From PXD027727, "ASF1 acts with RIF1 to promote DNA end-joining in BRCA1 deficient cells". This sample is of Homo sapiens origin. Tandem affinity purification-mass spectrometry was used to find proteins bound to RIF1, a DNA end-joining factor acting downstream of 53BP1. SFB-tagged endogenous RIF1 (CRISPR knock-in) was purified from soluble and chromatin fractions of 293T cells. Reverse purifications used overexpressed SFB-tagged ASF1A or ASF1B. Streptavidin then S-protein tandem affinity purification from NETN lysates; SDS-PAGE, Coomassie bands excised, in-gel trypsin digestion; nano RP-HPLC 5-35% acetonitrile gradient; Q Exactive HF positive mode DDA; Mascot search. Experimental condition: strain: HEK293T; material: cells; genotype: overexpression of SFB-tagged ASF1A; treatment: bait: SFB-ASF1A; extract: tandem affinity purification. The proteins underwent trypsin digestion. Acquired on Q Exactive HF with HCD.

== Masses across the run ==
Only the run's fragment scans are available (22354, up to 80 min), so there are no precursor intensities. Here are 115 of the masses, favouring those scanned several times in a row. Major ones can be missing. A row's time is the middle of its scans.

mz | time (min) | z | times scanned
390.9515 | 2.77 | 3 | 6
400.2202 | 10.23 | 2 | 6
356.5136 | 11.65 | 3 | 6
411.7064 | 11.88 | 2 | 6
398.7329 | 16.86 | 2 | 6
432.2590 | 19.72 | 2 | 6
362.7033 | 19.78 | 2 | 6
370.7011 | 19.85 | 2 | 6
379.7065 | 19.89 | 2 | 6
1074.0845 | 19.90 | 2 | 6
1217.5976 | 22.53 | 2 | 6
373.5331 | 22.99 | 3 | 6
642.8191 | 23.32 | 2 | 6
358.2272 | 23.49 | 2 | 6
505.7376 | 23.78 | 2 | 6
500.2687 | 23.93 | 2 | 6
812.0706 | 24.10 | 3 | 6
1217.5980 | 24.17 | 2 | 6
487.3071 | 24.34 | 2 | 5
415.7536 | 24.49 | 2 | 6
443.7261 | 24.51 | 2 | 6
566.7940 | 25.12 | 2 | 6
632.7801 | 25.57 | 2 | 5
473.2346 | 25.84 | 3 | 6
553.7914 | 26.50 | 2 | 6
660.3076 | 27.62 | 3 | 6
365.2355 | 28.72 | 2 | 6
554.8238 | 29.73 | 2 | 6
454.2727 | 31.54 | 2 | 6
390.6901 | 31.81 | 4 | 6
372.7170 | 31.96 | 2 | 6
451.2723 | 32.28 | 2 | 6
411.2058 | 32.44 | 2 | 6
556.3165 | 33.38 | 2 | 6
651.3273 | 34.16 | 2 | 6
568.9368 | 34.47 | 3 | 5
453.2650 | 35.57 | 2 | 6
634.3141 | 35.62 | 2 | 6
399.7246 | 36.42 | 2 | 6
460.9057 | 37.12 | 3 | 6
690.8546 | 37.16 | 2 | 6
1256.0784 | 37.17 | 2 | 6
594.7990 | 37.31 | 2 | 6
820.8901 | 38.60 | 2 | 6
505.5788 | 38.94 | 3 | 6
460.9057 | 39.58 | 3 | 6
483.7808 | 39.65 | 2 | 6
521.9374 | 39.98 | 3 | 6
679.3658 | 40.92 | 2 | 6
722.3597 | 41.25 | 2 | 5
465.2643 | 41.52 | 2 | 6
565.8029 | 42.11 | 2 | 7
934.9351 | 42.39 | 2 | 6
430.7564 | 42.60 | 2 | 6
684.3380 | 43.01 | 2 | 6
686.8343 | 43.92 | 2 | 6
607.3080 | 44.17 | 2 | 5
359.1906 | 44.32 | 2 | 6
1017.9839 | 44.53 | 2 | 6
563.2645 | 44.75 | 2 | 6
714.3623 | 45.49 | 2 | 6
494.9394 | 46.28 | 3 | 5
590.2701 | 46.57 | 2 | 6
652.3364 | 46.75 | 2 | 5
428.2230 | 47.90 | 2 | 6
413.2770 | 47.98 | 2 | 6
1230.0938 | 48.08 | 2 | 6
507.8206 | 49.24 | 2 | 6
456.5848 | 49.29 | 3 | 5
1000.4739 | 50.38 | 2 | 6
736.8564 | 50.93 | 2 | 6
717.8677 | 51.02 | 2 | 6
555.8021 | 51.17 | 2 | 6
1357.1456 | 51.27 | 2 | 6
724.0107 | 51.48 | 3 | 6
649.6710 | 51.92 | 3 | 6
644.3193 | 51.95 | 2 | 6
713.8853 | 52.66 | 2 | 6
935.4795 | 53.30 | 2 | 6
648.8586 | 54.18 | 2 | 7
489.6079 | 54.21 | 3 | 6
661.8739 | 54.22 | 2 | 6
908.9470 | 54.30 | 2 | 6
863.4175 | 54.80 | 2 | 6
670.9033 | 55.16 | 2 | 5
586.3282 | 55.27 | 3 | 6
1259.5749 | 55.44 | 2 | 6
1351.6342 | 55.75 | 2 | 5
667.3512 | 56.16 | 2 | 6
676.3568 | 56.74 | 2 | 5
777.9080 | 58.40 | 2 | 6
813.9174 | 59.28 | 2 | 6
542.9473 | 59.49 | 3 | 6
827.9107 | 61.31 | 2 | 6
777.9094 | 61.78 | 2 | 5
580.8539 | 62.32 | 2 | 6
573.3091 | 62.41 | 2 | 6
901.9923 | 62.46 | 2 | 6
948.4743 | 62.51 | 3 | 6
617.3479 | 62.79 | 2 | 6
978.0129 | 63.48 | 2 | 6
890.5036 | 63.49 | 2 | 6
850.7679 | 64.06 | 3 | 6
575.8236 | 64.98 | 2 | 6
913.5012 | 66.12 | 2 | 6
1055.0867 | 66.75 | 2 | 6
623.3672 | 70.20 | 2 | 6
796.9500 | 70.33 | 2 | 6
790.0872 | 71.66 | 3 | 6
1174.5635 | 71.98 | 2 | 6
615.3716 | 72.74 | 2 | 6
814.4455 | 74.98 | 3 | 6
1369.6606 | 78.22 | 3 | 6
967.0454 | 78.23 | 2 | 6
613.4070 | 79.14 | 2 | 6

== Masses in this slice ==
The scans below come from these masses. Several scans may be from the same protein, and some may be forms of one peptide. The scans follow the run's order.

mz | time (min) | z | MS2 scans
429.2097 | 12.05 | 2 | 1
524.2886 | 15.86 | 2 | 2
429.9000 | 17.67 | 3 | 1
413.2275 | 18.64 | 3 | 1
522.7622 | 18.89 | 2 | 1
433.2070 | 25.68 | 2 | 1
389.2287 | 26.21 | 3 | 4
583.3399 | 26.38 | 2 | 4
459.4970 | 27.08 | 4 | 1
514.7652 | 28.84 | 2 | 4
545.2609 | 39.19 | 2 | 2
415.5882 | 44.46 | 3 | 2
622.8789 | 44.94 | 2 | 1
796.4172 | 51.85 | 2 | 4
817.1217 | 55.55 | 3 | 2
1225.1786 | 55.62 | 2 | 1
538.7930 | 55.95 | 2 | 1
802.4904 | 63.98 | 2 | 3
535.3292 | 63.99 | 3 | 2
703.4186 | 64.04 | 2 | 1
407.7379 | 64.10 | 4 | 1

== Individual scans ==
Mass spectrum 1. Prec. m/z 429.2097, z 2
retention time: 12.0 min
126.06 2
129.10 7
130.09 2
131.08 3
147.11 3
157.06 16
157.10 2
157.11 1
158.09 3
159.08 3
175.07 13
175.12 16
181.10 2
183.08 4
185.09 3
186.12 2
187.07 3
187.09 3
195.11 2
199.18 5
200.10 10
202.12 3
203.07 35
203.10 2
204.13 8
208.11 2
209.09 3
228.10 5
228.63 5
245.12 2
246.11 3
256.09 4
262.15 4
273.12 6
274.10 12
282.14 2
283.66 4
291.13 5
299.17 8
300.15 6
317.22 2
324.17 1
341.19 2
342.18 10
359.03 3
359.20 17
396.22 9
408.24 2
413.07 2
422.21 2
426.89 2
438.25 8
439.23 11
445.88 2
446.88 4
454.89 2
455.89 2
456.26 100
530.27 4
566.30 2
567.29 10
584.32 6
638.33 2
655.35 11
Best candidate: SDAQPPSR
How sure: 0.99
Ion assignments: int(PS-CO) at 157.10 | y1-H2O at 157.11 | y1-NH3 at 158.09 | int(DA-CO) at 159.08 | a2 at 175.07 | y1 at 175.12 | int(PS) at 185.09 | int(DA) at 187.07 | int(PP) at 195.11 | int(AQ) at 200.10 | b2 at 203.07 | y4 2+ at 228.63 | y2-NH3 at 245.12 | a3 at 246.11 | b3-H2O at 256.09 | y2 at 262.15 | b3 at 274.10 | int(PPS) at 282.14 | y5-H2O 2+ at 283.66 | y3-H2O at 341.19 | y3-NH3 at 342.18 | y3 at 359.20 | y4-H2O at 438.25 | y4-NH3 at 439.23 | y4 at 456.26 | y5-H2O at 566.30 | y5-NH3 at 567.29 | y5 at 584.32 | y6-NH3 at 638.33 | y6 at 655.35

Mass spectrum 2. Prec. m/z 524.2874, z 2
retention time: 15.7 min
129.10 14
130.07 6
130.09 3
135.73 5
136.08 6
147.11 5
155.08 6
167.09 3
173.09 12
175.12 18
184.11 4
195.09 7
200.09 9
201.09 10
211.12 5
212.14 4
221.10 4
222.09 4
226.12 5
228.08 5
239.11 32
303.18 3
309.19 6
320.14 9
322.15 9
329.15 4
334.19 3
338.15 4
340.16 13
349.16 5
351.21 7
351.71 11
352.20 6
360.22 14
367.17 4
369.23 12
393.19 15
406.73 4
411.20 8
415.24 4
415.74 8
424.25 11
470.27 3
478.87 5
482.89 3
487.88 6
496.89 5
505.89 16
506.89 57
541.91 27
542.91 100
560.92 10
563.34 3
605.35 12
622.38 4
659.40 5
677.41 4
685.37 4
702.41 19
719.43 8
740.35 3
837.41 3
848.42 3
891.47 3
Best candidate: AEQPPRPPR
How sure: 0.90
Ion assignments: a2 at 173.09 | y1 at 175.12 | b2 at 201.09 | y5-NH3 2+ at 303.18 | b3 at 329.15 | y3-H2O at 351.21 | y6-NH3 2+ at 351.71 | y3-NH3 at 352.20 | y6 2+ at 360.22 | y3 at 369.23 | y7-NH3 2+ at 415.74 | y7 2+ at 424.25 | y5-NH3 at 605.35 | y5 at 622.38 | y6-NH3 at 702.41 | y6 at 719.43

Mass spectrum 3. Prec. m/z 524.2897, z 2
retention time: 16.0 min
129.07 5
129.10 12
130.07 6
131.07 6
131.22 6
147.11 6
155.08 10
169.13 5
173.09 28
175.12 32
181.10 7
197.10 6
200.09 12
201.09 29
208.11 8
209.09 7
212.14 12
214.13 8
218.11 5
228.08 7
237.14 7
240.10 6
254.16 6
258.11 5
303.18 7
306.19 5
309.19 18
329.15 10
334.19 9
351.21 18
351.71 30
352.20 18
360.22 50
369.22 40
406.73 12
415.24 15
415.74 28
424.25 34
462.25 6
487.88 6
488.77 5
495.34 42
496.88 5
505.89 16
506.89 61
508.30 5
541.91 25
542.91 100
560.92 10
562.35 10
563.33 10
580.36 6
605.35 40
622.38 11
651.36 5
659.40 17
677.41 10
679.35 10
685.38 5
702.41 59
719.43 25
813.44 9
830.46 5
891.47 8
The same precursor as scan 2 and at about the same time. Shared peaks include scan 2's b2, b3, y1, y3, y5, y6, y6 2+ and y7 2+.
Best candidate: AEQPPRPPR
How sure: 0.99
Ion assignments: a2 at 173.09 | y1 at 175.12 | b2 at 201.09 | int(EQ-H2O) at 240.10 | y2-H2O at 254.16 | int(EQ) at 258.11 | y5-NH3 2+ at 303.18 | b3 at 329.15 | y3-H2O at 351.21 | y6-NH3 2+ at 351.71 | y3-NH3 at 352.20 | y6 2+ at 360.22 | y3 at 369.22 | y7-NH3 2+ at 415.74 | y7 2+ at 424.25 | y8 2+ at 488.77 | y4-NH3 at 508.30 | y5-NH3 at 605.35 | y5 at 622.38 | a6 at 651.36 | b6 at 679.35 | y6-NH3 at 702.41 | y6 at 719.43 | y7-NH3 at 830.46

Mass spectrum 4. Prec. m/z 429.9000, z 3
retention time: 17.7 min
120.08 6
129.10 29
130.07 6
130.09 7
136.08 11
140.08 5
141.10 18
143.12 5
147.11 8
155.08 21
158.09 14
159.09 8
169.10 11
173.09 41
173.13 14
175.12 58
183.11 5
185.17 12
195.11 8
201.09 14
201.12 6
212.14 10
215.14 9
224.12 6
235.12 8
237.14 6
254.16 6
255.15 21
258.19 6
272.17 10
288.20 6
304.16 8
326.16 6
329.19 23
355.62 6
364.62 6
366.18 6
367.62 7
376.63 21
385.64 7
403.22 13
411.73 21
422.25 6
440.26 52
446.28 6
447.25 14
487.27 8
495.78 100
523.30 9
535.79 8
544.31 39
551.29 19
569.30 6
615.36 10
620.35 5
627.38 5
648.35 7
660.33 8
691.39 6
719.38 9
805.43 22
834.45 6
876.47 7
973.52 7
Best candidate: AEPPAPREPAPR
How sure: 0.99
Ion assignments: int(PA-CO) at 141.10 | y1-NH3 at 158.09 | int(PA) at 169.10 | a2 at 173.09 | y1 at 175.12 | int(PP) at 195.11 | b2 at 201.09 | y2-H2O at 254.16 | y2-NH3 at 255.15 | y2 at 272.17 | y7-NH3 2+ at 403.22 | y7 2+ at 411.73 | y4-H2O at 422.25 | y4 at 440.26 | y8 2+ at 447.25 | y9-NH3 2+ at 487.27 | y9 2+ at 495.78 | y10-NH3 2+ at 535.79 | y10 2+ at 544.31 | y5-H2O at 551.29 | y5 at 569.30 | int(PPAPRE) at 648.35 | a7 at 691.39 | b7 at 719.38 | y7-NH3 at 805.43 | y8-NH3 at 876.47 | y9-NH3 at 973.52

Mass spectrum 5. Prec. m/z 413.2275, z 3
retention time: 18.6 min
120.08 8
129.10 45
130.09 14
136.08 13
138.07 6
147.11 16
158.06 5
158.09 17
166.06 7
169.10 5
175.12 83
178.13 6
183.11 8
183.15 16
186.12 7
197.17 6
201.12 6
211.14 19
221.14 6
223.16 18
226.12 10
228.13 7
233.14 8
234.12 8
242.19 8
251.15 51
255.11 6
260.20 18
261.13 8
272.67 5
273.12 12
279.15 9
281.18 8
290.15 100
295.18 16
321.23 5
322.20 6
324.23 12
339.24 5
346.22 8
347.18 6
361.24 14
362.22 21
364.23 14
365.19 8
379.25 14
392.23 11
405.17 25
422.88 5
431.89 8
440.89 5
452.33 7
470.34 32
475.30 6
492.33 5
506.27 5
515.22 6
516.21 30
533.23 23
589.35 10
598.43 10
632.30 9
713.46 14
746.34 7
Best candidate: KLHLNVQDDR
How sure: 0.99
Ion assignments: y1-NH3 at 158.09 | y1 at 175.12 | int(LH-CO) at 223.16 | int(LN) at 228.13 | b2 at 242.19 | int(LH) at 251.15 | y2-NH3 at 273.12 | y2 at 290.15 | b5-NH3 2+ at 295.18 | b3-H2O at 361.24 | b3-NH3 at 362.22 | int(LHL) at 364.23 | int(HLN) at 365.19 | b3 at 379.25 | y3 at 405.17 | b4-NH3 at 475.30 | b4 at 492.33 | y4-H2O at 515.22 | y4-NH3 at 516.21 | y4 at 533.23 | b5-NH3 at 589.35 | y5 at 632.30 | y6 at 746.34

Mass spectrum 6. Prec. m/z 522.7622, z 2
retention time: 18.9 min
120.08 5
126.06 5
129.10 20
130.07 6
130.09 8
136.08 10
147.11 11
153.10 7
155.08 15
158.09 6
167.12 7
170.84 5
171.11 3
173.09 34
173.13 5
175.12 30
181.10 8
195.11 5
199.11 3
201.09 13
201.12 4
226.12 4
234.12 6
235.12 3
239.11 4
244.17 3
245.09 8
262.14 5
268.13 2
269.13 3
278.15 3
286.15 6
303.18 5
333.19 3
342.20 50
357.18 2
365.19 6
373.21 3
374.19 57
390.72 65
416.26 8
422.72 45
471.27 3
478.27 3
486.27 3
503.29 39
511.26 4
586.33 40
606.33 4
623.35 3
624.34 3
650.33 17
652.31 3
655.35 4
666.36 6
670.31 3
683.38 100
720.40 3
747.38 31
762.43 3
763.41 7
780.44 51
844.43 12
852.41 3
Best candidate: AEPPM(+15.99)SLQR
How sure: 0.99
Ion assignments: y1-NH3 at 158.09 | a2 at 173.09 | y1 at 175.12 | b2 at 201.09 | y2-NH3 at 286.15 | y2 at 303.18 | y6-CH4SO 2+ at 342.20 | y6-H2O 2+ at 365.19 | y6 2+ at 374.19 | y7-CH4SO 2+ at 390.72 | y3 at 416.26 | y7 2+ at 422.72 | y4-NH3 at 486.27 | y4 at 503.29 | y5-CH4SO at 586.33 | y5 at 650.33 | y6-CH4SO at 683.38 | y6 at 747.38 | y7-CH4SO at 780.44 | y7 at 844.43

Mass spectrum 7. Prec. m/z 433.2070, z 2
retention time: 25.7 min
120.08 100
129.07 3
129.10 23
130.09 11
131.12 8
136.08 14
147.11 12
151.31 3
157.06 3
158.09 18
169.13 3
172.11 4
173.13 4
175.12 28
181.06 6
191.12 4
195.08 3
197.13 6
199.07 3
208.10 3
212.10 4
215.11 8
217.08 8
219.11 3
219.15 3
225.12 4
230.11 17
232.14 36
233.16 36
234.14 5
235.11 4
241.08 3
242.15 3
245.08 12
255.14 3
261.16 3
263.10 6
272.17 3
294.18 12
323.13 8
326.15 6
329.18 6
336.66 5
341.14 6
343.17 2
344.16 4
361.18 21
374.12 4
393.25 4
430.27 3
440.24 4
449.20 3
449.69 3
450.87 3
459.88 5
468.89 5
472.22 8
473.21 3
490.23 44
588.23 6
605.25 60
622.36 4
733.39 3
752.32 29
Best candidate: LFDEEGR
How sure: 0.99
Ion assignments: immonium F at 120.08 | y1-NH3 at 158.09 | y1 at 175.12 | y2-NH3 at 215.11 | int(DE-CO) at 217.08 | y2 at 232.14 | a2 at 233.16 | int(FD-CO) at 235.11 | int(DE) at 245.08 | b2 at 261.16 | int(FD) at 263.10 | y3-H2O at 343.17 | y3-NH3 at 344.16 | y3 at 361.18 | int(DEE) at 374.12 | y4-H2O at 472.22 | y4 at 490.23 | y5-NH3 at 588.23 | y5 at 605.25 | y6 at 752.32

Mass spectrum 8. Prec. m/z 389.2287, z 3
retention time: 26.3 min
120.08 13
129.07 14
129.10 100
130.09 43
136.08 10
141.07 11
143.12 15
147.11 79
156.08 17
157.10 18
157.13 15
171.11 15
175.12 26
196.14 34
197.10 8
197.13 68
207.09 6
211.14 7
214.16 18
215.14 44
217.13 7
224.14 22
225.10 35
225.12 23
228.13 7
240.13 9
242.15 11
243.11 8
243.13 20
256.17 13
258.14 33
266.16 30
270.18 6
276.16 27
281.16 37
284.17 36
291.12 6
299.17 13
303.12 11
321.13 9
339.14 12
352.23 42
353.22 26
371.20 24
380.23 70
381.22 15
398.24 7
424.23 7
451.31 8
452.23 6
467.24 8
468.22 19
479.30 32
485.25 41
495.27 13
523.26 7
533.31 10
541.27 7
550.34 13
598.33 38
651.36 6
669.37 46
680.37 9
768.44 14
Best candidate: QLGVVALNSHK
How sure: 0.99
Ion assignments: y1-H2O at 129.10 | y1-NH3 at 130.09 | int(LG-CO) at 143.12 | y1 at 147.11 | int(GV) at 157.10 | int(LG) at 171.11 | int(SH-CO) at 197.10 | int(SH-H2O) at 207.09 | a2 at 214.16 | b2-H2O at 224.14 | int(SH) at 225.10 | b2-NH3 at 225.12 | int(LN) at 228.13 | b2 at 242.15 | int(GVV) at 256.17 | y2-H2O at 266.16 | int(LGV) at 270.18 | b3-H2O at 281.16 | y2 at 284.17 | b3 at 299.17 | int(NSH-H2O) at 321.13 | int(NSH) at 339.14 | y3 at 371.20 | b4-H2O at 380.23 | b4 at 398.24 | int(LNSH) at 452.23 | y4-H2O at 467.24 | y4-NH3 at 468.22 | b5-H2O at 479.30 | y4 at 485.25 | b6-H2O at 550.34 | y5 at 598.33 | y6-H2O at 651.36 | y6 at 669.37 | y7 at 768.44

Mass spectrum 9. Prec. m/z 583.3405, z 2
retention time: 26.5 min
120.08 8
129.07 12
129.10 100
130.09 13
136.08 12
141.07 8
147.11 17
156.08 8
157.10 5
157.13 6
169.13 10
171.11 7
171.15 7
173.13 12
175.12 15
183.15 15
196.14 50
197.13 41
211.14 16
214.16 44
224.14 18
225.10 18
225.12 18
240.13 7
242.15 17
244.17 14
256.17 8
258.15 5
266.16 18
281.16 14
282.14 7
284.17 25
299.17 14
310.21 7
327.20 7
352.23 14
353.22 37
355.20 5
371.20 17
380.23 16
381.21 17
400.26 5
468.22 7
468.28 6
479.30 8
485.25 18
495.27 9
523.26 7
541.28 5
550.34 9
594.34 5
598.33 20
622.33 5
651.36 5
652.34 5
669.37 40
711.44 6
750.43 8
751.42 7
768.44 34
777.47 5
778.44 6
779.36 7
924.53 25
Same neutral mass as scan 8, in a different charge state and at about the same time. The peaks in common include that scan's b3, y1, y2, y3, y4, y5, y6 and y7.
Best candidate: QLGVVALNSHK
How sure: 0.99
Ion assignments: y1-H2O at 129.10 | y1-NH3 at 130.09 | y1 at 147.11 | int(GV) at 157.10 | int(LG) at 171.11 | a2 at 214.16 | b2-H2O at 224.14 | int(SH) at 225.10 | b2-NH3 at 225.12 | b2 at 242.15 | int(GVV) at 256.17 | y2-H2O at 266.16 | b3-H2O at 281.16 | b3-NH3 at 282.14 | y2 at 284.17 | b3 at 299.17 | int(GVVA) at 327.20 | y3 at 371.20 | b4-H2O at 380.23 | b4-NH3 at 381.21 | y4-NH3 at 468.22 | b5-H2O at 479.30 | y4 at 485.25 | b6-H2O at 550.34 | y5 at 598.33 | y6-H2O at 651.36 | y6-NH3 at 652.34 | y6 at 669.37 | y7-H2O at 750.43 | y7-NH3 at 751.42 | y7 at 768.44 | b8-H2O at 777.47 | b8-NH3 at 778.44 | y9 at 924.53

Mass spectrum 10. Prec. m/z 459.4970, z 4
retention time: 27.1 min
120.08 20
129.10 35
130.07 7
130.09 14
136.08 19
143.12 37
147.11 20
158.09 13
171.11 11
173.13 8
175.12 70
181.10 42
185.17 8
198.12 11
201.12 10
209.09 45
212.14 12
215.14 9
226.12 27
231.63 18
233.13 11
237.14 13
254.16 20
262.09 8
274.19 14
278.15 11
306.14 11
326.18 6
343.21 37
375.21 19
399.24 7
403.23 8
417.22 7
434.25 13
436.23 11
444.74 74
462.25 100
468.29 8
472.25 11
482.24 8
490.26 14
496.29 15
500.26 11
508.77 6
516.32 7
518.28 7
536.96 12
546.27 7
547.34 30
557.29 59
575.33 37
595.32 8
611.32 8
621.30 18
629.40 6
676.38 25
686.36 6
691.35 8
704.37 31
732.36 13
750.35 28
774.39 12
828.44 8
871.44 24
Best candidate: EPPRLEPQPYREPAR
How sure: 0.99
Ion assignments: immonium Y at 136.08 | y1-NH3 at 158.09 | y1 at 175.12 | int(PQ-CO) at 198.12 | b2-H2O at 209.09 | int(PQ) at 226.12 | b4-H2O 2+ at 231.63 | int(PR) at 254.16 | b3-H2O at 306.14 | y3-NH3 at 326.18 | y3 at 343.21 | int(RLE) at 399.24 | int(PYR) at 417.22 | y7-NH3 2+ at 436.23 | y7 2+ at 444.74 | b4-H2O at 462.25 | y4 at 472.25 | int(PRLE) at 496.29 | y8-NH3 2+ at 500.26 | y8 2+ at 508.77 | y13 3+ at 536.96 | int(PYRE) at 546.27 | y9 2+ at 557.29 | b5-H2O at 575.33 | y5-NH3 at 611.32 | b6-H2O at 704.37 | y6-NH3 at 774.39 | y7-NH3 at 871.44

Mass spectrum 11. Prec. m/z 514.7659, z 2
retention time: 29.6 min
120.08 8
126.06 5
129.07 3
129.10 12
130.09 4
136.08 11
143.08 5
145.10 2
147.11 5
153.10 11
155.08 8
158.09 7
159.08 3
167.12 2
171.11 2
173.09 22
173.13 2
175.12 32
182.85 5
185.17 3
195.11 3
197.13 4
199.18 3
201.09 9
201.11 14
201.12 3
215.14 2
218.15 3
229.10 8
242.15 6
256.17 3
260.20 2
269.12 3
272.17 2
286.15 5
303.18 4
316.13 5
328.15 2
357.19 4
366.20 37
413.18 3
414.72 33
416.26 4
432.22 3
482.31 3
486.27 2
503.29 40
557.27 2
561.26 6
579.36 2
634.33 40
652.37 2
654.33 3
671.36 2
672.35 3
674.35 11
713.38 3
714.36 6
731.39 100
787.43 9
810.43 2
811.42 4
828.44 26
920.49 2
Compared with scan 6, the neutral mass is about 15.99 Da lighter. Recurring here: scan 6's b2, y1, y2, y3 and y4. Shifted by that mass, divided by the ion's charge: scan 6's y5 to 634.33, y6 to 731.39, y6 2+ to 366.20, y7 to 828.44, y7 2+ to 414.72.
Best candidate: AEPPMSLQR
How sure: 0.99
Ion assignments: y1-NH3 at 158.09 | int(PP-CO) at 167.12 | a2 at 173.09 | int(SL-CO) at 173.13 | y1 at 175.12 | int(PP) at 195.11 | b2 at 201.09 | int(PM-CO) at 201.11 | int(SL) at 201.12 | int(PM) at 229.10 | int(LQ) at 242.15 | y2-NH3 at 286.15 | y2 at 303.18 | int(PMS) at 316.13 | y6-H2O 2+ at 357.19 | y6 2+ at 366.20 | int(PPMS) at 413.18 | y7 2+ at 414.72 | y3 at 416.26 | y4-NH3 at 486.27 | y4 at 503.29 | int(PMSLQ) at 557.27 | y5 at 634.33 | int(PPMSLQ) at 654.33 | y6-H2O at 713.38 | y6-NH3 at 714.36 | y6 at 731.39 | y7-H2O at 810.43 | y7-NH3 at 811.42 | y7 at 828.44

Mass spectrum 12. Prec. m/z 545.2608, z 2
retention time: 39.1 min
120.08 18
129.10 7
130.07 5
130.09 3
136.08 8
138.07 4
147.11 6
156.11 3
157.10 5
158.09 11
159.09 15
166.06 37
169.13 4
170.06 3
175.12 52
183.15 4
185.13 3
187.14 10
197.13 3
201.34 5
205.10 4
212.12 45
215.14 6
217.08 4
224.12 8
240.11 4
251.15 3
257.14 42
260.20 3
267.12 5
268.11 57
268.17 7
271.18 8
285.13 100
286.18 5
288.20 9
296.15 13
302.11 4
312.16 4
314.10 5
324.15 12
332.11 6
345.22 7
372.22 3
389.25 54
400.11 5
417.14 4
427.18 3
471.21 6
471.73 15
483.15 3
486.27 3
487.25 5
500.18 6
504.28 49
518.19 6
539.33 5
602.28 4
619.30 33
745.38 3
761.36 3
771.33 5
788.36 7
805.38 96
Best candidate: FHWDDTIR
How sure: 0.99
Ion assignments: immonium F at 120.08 | y1-NH3 at 158.09 | immonium W at 159.09 | y1 at 175.12 | int(TI-CO) at 187.14 | int(TI-H2O) at 197.13 | int(TI) at 215.14 | int(DT) at 217.08 | a2 at 257.14 | b2-H2O at 267.12 | y2-NH3 at 271.18 | b2 at 285.13 | y2 at 288.20 | int(HW-CO) at 296.15 | int(WD) at 302.11 | int(DDT-H2O) at 314.10 | int(HW) at 324.15 | int(DDT) at 332.11 | y3-NH3 at 372.22 | y3 at 389.25 | int(WDD) at 417.14 | b3 at 471.21 | y7 2+ at 471.73 | y4-H2O at 486.27 | y4-NH3 at 487.25 | y4 at 504.28 | int(WDDT) at 518.19 | y5-NH3 at 602.28 | y5 at 619.30 | y6-NH3 at 788.36 | y6 at 805.38

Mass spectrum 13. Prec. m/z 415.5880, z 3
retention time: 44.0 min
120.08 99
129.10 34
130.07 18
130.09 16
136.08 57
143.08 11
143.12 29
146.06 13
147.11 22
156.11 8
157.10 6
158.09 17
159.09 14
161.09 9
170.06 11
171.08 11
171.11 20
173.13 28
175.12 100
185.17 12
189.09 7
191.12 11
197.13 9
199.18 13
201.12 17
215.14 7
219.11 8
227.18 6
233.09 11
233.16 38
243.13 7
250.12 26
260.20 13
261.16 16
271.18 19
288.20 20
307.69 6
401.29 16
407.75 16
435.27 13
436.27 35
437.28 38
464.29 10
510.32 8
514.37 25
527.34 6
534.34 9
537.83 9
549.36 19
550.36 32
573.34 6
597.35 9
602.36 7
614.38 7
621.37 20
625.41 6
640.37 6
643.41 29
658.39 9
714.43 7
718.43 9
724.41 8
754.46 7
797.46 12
Best candidate: VAFISLSPVRR
How sure: 0.99
Ion assignments: immonium F at 120.08 | a2 at 143.12 | y1-NH3 at 158.09 | b2 at 171.11 | y1 at 175.12 | y5 2+ at 307.69 | y7 2+ at 407.75 | y8 2+ at 464.29 | y4-NH3 at 510.32 | y4 at 527.34 | y9 2+ at 537.83 | y10 2+ at 573.34 | y5-NH3 at 597.35 | y5 at 614.38 | b8-H2O at 797.46

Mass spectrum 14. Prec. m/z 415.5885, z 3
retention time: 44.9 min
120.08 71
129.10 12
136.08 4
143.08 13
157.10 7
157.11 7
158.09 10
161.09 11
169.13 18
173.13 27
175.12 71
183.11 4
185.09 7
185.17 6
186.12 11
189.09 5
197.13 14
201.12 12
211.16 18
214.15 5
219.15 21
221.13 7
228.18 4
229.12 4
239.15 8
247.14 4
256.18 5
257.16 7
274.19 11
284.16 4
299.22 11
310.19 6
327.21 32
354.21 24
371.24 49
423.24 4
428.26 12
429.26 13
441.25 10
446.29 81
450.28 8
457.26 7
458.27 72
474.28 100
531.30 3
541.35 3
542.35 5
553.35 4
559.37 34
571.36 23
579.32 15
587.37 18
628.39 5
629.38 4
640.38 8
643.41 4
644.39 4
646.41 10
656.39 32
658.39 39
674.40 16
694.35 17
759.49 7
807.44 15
Best candidate: RVAFISLSPVR
How sure: 0.99
Ion assignments: immonium F at 120.08 | int(SP-CO) at 157.10 | y1-H2O at 157.11 | y1-NH3 at 158.09 | int(PV-CO) at 169.13 | int(IS-CO) at 173.13 | y1 at 175.12 | int(IS-H2O) at 183.11 | int(SP) at 185.09 | y3 2+ at 186.12 | int(PV) at 197.13 | int(IS) at 201.12 | y4-NH3 2+ at 221.13 | a2 at 228.18 | b2-NH3 at 239.15 | b2 at 256.18 | y2-NH3 at 257.16 | y2 at 274.19 | a3 at 299.22 | b3-NH3 at 310.19 | b3 at 327.21 | y3-NH3 at 354.21 | y3 at 371.24 | y4-NH3 at 441.25 | a4 at 446.29 | b4-NH3 at 457.26 | y4 at 458.27 | b4 at 474.28 | y5-H2O at 553.35 | a5 at 559.37 | y5 at 571.36 | b5 at 587.37 | y6-H2O at 640.38 | b6-H2O at 656.39 | y6 at 658.39 | b6 at 674.40
Probable second peptide in the scan: STFVLDEFKR, 3+, precursor 414.56. Ions: b2 at 189.09 | y3 at 450.28 | y4 at 579.32 | y5 at 694.35 | y6 at 807.44

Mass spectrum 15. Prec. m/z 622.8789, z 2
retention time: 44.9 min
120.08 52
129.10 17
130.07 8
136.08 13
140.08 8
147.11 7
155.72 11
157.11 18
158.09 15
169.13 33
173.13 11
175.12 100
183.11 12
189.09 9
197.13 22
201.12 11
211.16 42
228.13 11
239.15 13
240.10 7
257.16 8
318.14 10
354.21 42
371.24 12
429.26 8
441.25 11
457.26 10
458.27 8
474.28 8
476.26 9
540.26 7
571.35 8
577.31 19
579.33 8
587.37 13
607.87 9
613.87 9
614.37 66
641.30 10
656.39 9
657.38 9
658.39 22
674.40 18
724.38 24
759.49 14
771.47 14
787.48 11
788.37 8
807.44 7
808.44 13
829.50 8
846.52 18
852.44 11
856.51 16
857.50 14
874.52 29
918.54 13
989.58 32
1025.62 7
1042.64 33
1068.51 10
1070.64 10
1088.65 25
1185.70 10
Same neutral mass as scan 14, at another charge and at about the same time. Shared peaks include scan 14's b4, b5, b6, y1, y3, y4, y5 and y6.
Best candidate: RVAFISLSPVR
How sure: 0.99
Ion assignments: immonium F at 120.08 | y1-H2O at 157.11 | y1-NH3 at 158.09 | int(PV-CO) at 169.13 | int(IS-CO) at 173.13 | y1 at 175.12 | int(IS-H2O) at 183.11 | int(PV) at 197.13 | int(IS) at 201.12 | b2-NH3 at 239.15 | y2-NH3 at 257.16 | y3-NH3 at 354.21 | y3 at 371.24 | y4-NH3 at 441.25 | b4-NH3 at 457.26 | y4 at 458.27 | b4 at 474.28 | y5 at 571.35 | b5 at 587.37 | prec-H2O 2+ at 613.87 | prec-NH3 2+ at 614.37 | b6-H2O at 656.39 | b6-NH3 at 657.38 | y6 at 658.39 | b6 at 674.40 | a7 at 759.49 | y7 at 771.47 | b7 at 787.48 | a8 at 846.52 | b8-H2O at 856.51 | b8 at 874.52 | y8 at 918.54 | y9 at 989.58 | a10 at 1042.64 | b10 at 1070.64 | y10 at 1088.65

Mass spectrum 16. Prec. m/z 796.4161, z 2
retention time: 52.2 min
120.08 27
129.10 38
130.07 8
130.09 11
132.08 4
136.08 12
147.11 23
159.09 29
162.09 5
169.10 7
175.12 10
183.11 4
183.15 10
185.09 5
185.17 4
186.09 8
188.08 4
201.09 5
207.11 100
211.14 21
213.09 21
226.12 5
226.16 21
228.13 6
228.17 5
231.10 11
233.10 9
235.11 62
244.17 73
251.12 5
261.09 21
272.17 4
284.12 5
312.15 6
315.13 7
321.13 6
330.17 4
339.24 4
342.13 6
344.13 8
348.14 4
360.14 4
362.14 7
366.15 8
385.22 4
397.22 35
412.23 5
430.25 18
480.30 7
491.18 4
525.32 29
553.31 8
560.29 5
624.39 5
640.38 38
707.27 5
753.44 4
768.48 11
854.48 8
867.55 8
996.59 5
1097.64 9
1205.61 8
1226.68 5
Best candidate: SFMETEVKPLWPK
How sure: 0.99
Ion assignments: immonium F at 120.08 | y1-H2O at 129.10 | y1-NH3 at 130.09 | y1 at 147.11 | immonium W at 159.09 | int(PL-CO) at 183.15 | a2 at 207.11 | int(PL) at 211.14 | int(ET-H2O) at 213.09 | y2-H2O at 226.16 | int(VK) at 228.17 | int(ET) at 231.10 | int(ME-CO) at 233.10 | b2 at 235.11 | y2 at 244.17 | int(ME) at 261.09 | int(TEV-H2O) at 312.15 | int(TEV) at 330.17 | int(KPL) at 339.24 | int(ETE-H2O) at 342.13 | int(MET-H2O) at 344.13 | b3-H2O at 348.14 | int(ETE) at 360.14 | int(MET) at 362.14 | b3 at 366.15 | int(PLW) at 397.22 | y3-H2O at 412.23 | y3 at 430.25 | int(METE) at 491.18 | y4-H2O at 525.32 | y5 at 640.38 | b6-H2O at 707.27 | y6 at 768.48 | y7 at 867.55 | y8 at 996.59 | y9 at 1097.64 | y10 at 1226.68

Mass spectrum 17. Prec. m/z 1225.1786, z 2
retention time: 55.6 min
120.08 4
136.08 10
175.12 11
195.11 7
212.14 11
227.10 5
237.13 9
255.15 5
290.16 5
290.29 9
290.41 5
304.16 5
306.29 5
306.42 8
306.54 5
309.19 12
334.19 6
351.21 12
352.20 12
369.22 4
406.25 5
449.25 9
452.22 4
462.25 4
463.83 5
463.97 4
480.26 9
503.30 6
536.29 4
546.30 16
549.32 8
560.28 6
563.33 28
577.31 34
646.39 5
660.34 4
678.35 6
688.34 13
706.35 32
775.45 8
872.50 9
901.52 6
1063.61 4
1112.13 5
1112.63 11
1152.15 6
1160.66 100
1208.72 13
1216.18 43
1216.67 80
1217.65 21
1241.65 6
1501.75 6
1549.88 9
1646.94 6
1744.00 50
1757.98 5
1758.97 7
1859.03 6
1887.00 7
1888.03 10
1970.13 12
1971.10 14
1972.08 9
Best candidate: EPPRPEPPPPFPPLPLQPPPPR
How sure: 0.99
Ion assignments: immonium F at 120.08 | y1 at 175.12 | int(PP) at 195.11 | b2 at 227.10 | y2-NH3 at 255.15 | y3-H2O at 351.21 | y3-NH3 at 352.20 | y3 at 369.22 | y4-NH3 at 449.25 | b4-H2O at 462.25 | b4 at 480.26 | int(PPPPF) at 536.29 | y5-NH3 at 546.30 | a5 at 549.32 | b5-NH3 at 560.28 | y5 at 563.33 | b5 at 577.31 | int(PPLPLQ) at 646.39 | a6 at 678.35 | b6-H2O at 688.34 | b6 at 706.35 | y14 2+ at 775.45 | y16 2+ at 872.50 | y8 at 901.52 | y19 2+ at 1063.61 | y20 2+ at 1112.13 | y20 2+ iso1 at 1112.63 | y21-NH3 2+ at 1152.15 | y21 2+ at 1160.66 | y11 at 1208.72 | prec-H2O 2+ at 1216.18 | prec-NH3 2+ at 1216.67 | b11 at 1241.65 | y14 at 1549.88 | y15 at 1646.94 | y16 at 1744.00 | b16 at 1758.97 | a17 at 1859.03 | b17 at 1887.00

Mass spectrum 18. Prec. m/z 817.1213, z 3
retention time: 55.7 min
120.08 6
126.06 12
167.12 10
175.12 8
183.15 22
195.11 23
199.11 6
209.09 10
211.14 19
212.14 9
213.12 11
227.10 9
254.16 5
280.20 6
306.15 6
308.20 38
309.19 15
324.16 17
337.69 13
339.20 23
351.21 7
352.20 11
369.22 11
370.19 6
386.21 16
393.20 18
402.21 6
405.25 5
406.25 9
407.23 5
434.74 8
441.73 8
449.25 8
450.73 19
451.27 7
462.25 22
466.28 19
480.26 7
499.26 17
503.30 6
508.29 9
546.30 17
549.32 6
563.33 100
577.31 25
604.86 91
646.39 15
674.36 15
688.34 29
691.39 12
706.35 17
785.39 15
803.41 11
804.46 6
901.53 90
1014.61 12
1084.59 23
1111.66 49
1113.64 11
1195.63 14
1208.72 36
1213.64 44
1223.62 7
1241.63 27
Same neutral mass as scan 17, at another charge and at about the same time. Shared peaks include scan 17's b5, b6, b11, y1, y3, y5, y8 and y11.
Best candidate: EPPRPEPPPPFPPLPLQPPPPR
How sure: 0.99
Ion assignments: immonium F at 120.08 | int(PP-CO) at 167.12 | y1 at 175.12 | int(PL-CO) at 183.15 | int(PP) at 195.11 | a2 at 199.11 | b2-H2O at 209.09 | int(PL) at 211.14 | b2 at 227.10 | y2-H2O at 254.16 | b3-H2O at 306.15 | int(PPL) at 308.20 | b3 at 324.16 | y6-NH3 2+ at 337.69 | int(PLQ) at 339.20 | y3-H2O at 351.21 | y3-NH3 at 352.20 | y3 at 369.22 | b7-H2O 2+ at 393.20 | b7 2+ at 402.21 | int(PPLP) at 405.25 | b8-H2O 2+ at 441.73 | y4-NH3 at 449.25 | b8 2+ at 450.73 | y8 2+ at 451.27 | b4-H2O at 462.25 | y4 at 466.28 | b4 at 480.26 | b9 2+ at 499.26 | y5-NH3 at 546.30 | y5 at 563.33 | b5 at 577.31 | y11 2+ at 604.86 | int(PPLPLQ) at 646.39 | y6-NH3 at 674.36 | b6-H2O at 688.34 | y6 at 691.39 | b6 at 706.35 | b7-H2O at 785.39 | b7 at 803.41 | y8 at 901.53 | y9 at 1014.61 | y10 at 1111.66 | y11 at 1208.72 | a11 at 1213.64 | b11-H2O at 1223.62 | b11 at 1241.63

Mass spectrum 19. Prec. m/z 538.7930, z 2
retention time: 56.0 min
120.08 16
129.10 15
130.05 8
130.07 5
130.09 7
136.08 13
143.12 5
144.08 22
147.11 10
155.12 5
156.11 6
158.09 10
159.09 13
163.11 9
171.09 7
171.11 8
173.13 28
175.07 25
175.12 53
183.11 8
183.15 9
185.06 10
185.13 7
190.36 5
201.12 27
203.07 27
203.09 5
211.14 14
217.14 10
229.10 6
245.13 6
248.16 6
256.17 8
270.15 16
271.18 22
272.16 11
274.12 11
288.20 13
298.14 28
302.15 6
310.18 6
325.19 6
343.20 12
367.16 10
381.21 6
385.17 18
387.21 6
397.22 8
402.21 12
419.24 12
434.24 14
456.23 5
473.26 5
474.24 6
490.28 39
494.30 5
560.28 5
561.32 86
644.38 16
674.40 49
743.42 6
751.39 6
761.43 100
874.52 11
Best candidate: DSLSLAAMIR
How sure: 0.99
Ion assignments: y1-NH3 at 158.09 | int(SL-CO) at 173.13 | a2 at 175.07 | y1 at 175.12 | int(SL-H2O) at 183.11 | b2-H2O at 185.06 | int(LA) at 185.13 | int(SL) at 201.12 | b2 at 203.07 | int(AM) at 203.09 | int(MI-CO) at 217.14 | int(MI) at 245.13 | int(LAA) at 256.17 | y2-NH3 at 271.18 | int(AAM) at 274.12 | y2 at 288.20 | b3-H2O at 298.14 | int(SLAA) at 343.20 | b4-H2O at 385.17 | int(LAAM) at 387.21 | y3-NH3 at 402.21 | y3 at 419.24 | y4-NH3 at 473.26 | y4 at 490.28 | y5 at 561.32 | y6 at 674.40 | y7-H2O at 743.42 | y7 at 761.43 | y8 at 874.52

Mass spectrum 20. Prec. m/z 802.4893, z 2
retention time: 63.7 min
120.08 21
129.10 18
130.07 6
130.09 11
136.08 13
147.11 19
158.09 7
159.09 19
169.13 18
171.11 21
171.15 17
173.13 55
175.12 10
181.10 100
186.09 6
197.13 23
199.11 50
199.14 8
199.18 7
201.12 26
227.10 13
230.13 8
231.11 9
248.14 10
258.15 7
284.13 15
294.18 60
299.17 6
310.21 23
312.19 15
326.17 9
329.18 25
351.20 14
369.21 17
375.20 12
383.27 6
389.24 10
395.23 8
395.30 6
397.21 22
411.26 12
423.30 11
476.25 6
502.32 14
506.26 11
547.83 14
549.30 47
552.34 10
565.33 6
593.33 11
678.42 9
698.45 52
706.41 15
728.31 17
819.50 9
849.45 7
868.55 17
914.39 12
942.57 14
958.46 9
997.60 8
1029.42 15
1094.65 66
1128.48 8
Best candidate: VVPTLPEGLPVLLEK
How sure: 0.99
Ion assignments: y1-H2O at 129.10 | y1-NH3 at 130.09 | y1 at 147.11 | a2 at 171.15 | b2 at 199.14 | y2-H2O at 258.15 | int(PEG) at 284.13 | int(PTL-H2O) at 294.18 | int(LPV) at 310.21 | int(PTL) at 312.19 | y3 at 389.24 | int(LPEG) at 397.21 | int(VPTL) at 411.26 | int(LPVL) at 423.30 | y4 at 502.32 | y10 2+ at 547.83 | int(PVLLE) at 552.34 | int(PEGLPV) at 593.33 | y6 at 698.45 | y8 at 868.55 | y9 at 997.60 | y10 at 1094.65

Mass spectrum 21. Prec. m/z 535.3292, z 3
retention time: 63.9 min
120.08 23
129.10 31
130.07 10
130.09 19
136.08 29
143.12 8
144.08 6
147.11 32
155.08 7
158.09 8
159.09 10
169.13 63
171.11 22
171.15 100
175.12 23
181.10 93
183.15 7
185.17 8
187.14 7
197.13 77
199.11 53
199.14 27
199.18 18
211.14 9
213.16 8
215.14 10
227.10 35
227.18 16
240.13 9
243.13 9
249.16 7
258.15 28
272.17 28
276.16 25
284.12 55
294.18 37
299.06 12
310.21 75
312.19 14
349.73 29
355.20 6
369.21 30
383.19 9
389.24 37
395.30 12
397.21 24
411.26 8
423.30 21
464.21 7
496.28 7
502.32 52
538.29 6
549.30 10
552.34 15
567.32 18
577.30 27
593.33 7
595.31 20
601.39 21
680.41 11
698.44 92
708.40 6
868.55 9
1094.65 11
Same neutral mass as scan 20, at another charge and at about the same time. Recurring here: that scan's b2, y1, y3, y4, y6, y8 and y10.
Best candidate: VVPTLPEGLPVLLEK
How sure: 0.99
Ion assignments: y1-H2O at 129.10 | y1-NH3 at 130.09 | y1 at 147.11 | a2 at 171.15 | b2 at 199.14 | y2-H2O at 258.15 | y2 at 276.16 | int(PEG) at 284.12 | int(PTL-H2O) at 294.18 | int(LPV) at 310.21 | int(PTL) at 312.19 | y6 2+ at 349.73 | y3 at 389.24 | int(LPEG) at 397.21 | int(VPTL) at 411.26 | int(LPVL) at 423.30 | y4 at 502.32 | int(PTLPE) at 538.29 | int(PVLLE) at 552.34 | int(PEGLPV) at 593.33 | int(PTLPEG) at 595.31 | y5 at 601.39 | y6 at 698.44 | y8 at 868.55 | y10 at 1094.65

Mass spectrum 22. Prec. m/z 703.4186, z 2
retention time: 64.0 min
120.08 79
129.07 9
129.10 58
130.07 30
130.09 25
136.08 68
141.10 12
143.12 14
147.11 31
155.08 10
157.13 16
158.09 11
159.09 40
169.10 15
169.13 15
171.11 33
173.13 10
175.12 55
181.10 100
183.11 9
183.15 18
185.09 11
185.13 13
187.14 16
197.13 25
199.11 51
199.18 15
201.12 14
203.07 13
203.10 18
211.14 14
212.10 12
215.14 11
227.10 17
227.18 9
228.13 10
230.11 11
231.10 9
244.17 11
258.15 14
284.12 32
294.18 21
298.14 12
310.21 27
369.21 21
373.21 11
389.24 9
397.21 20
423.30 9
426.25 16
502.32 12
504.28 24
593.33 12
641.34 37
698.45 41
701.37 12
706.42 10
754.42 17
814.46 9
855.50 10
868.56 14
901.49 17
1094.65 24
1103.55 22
Against scan 20, the neutral mass is about 198.14 Da lighter. Recurring here: that scan's y1, y3, y4, y6, y8 and y10.
Best candidate: PTLPEGLPVLLEK
How sure: 0.99
Ion assignments: y1-H2O at 129.10 | y1-NH3 at 130.09 | y1 at 147.11 | a2 at 171.11 | b2-H2O at 181.10 | b2 at 199.11 | y2-H2O at 258.15 | int(PEG) at 284.12 | b3-H2O at 294.18 | int(LPV) at 310.21 | y3 at 389.24 | int(LPEG) at 397.21 | int(LPVL) at 423.30 | y4 at 502.32 | int(PEGLPV) at 593.33 | y6 at 698.45 | y8 at 868.56 | y10 at 1094.65

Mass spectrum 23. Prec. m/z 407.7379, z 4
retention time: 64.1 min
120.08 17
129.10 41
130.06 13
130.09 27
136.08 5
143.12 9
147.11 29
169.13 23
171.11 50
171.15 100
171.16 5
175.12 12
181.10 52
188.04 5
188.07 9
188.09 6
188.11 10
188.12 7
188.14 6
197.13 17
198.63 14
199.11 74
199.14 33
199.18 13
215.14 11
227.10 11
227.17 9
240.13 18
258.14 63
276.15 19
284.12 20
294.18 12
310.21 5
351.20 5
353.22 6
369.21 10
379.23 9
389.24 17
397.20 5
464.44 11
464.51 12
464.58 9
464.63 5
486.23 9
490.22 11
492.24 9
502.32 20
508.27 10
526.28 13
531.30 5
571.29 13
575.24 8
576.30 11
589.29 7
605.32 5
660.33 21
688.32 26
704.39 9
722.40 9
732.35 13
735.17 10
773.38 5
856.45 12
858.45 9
Best candidate: not identified

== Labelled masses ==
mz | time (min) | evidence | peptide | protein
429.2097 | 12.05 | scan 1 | SDAQPPSR | UBN2
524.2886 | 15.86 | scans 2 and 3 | AEQPPRPPR | UBN2
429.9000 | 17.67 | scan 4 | AEPPAPREPAPR | UBN2
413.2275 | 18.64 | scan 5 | KLHLNVQDDR | UBN2
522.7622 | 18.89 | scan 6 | AEPPM(+15.99)SLQR | UBN2
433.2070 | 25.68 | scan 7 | LFDEEGR | UBN2
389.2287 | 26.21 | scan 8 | QLGVVALNSHK | UBN2
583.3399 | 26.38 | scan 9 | QLGVVALNSHK | UBN2
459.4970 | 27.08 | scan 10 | EPPRLEPQPYREPAR | UBN2
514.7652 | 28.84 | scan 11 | AEPPMSLQR | UBN2
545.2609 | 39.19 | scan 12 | FHWDDTIR | UBN2
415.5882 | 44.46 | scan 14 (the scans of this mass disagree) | RVAFISLSPVR | UBN2
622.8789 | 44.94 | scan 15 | RVAFISLSPVR | UBN2
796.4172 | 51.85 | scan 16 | SFMETEVKPLWPK | UBN2
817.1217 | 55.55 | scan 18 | EPPRPEPPPPFPPLPLQPPPPR | UBN2
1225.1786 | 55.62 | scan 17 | EPPRPEPPPPFPPLPLQPPPPR | UBN2
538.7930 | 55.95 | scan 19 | DSLSLAAMIR | UBN2
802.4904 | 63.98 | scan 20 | VVPTLPEGLPVLLEK | UBN2
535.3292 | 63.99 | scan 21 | VVPTLPEGLPVLLEK | UBN2
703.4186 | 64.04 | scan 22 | PTLPEGLPVLLEK | UBN2
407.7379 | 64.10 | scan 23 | unlabelled | -

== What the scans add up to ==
- Scans 1, 2, 3, 4, 5, 6, 7, 8, 9, 10, 11, 12, 13, 14, 15, 16, 17, 18, 19, 20, 21 and 22: 16 peptides of Ubinuclein-2 (UBN2, Q6ZU65). These scans cover residues 6-17, 34-68, 80-110, 116-124, 300-310, 320-329, 444-458, 469-475, 526-535, 603-610 and 640-652 of its 1347 residues.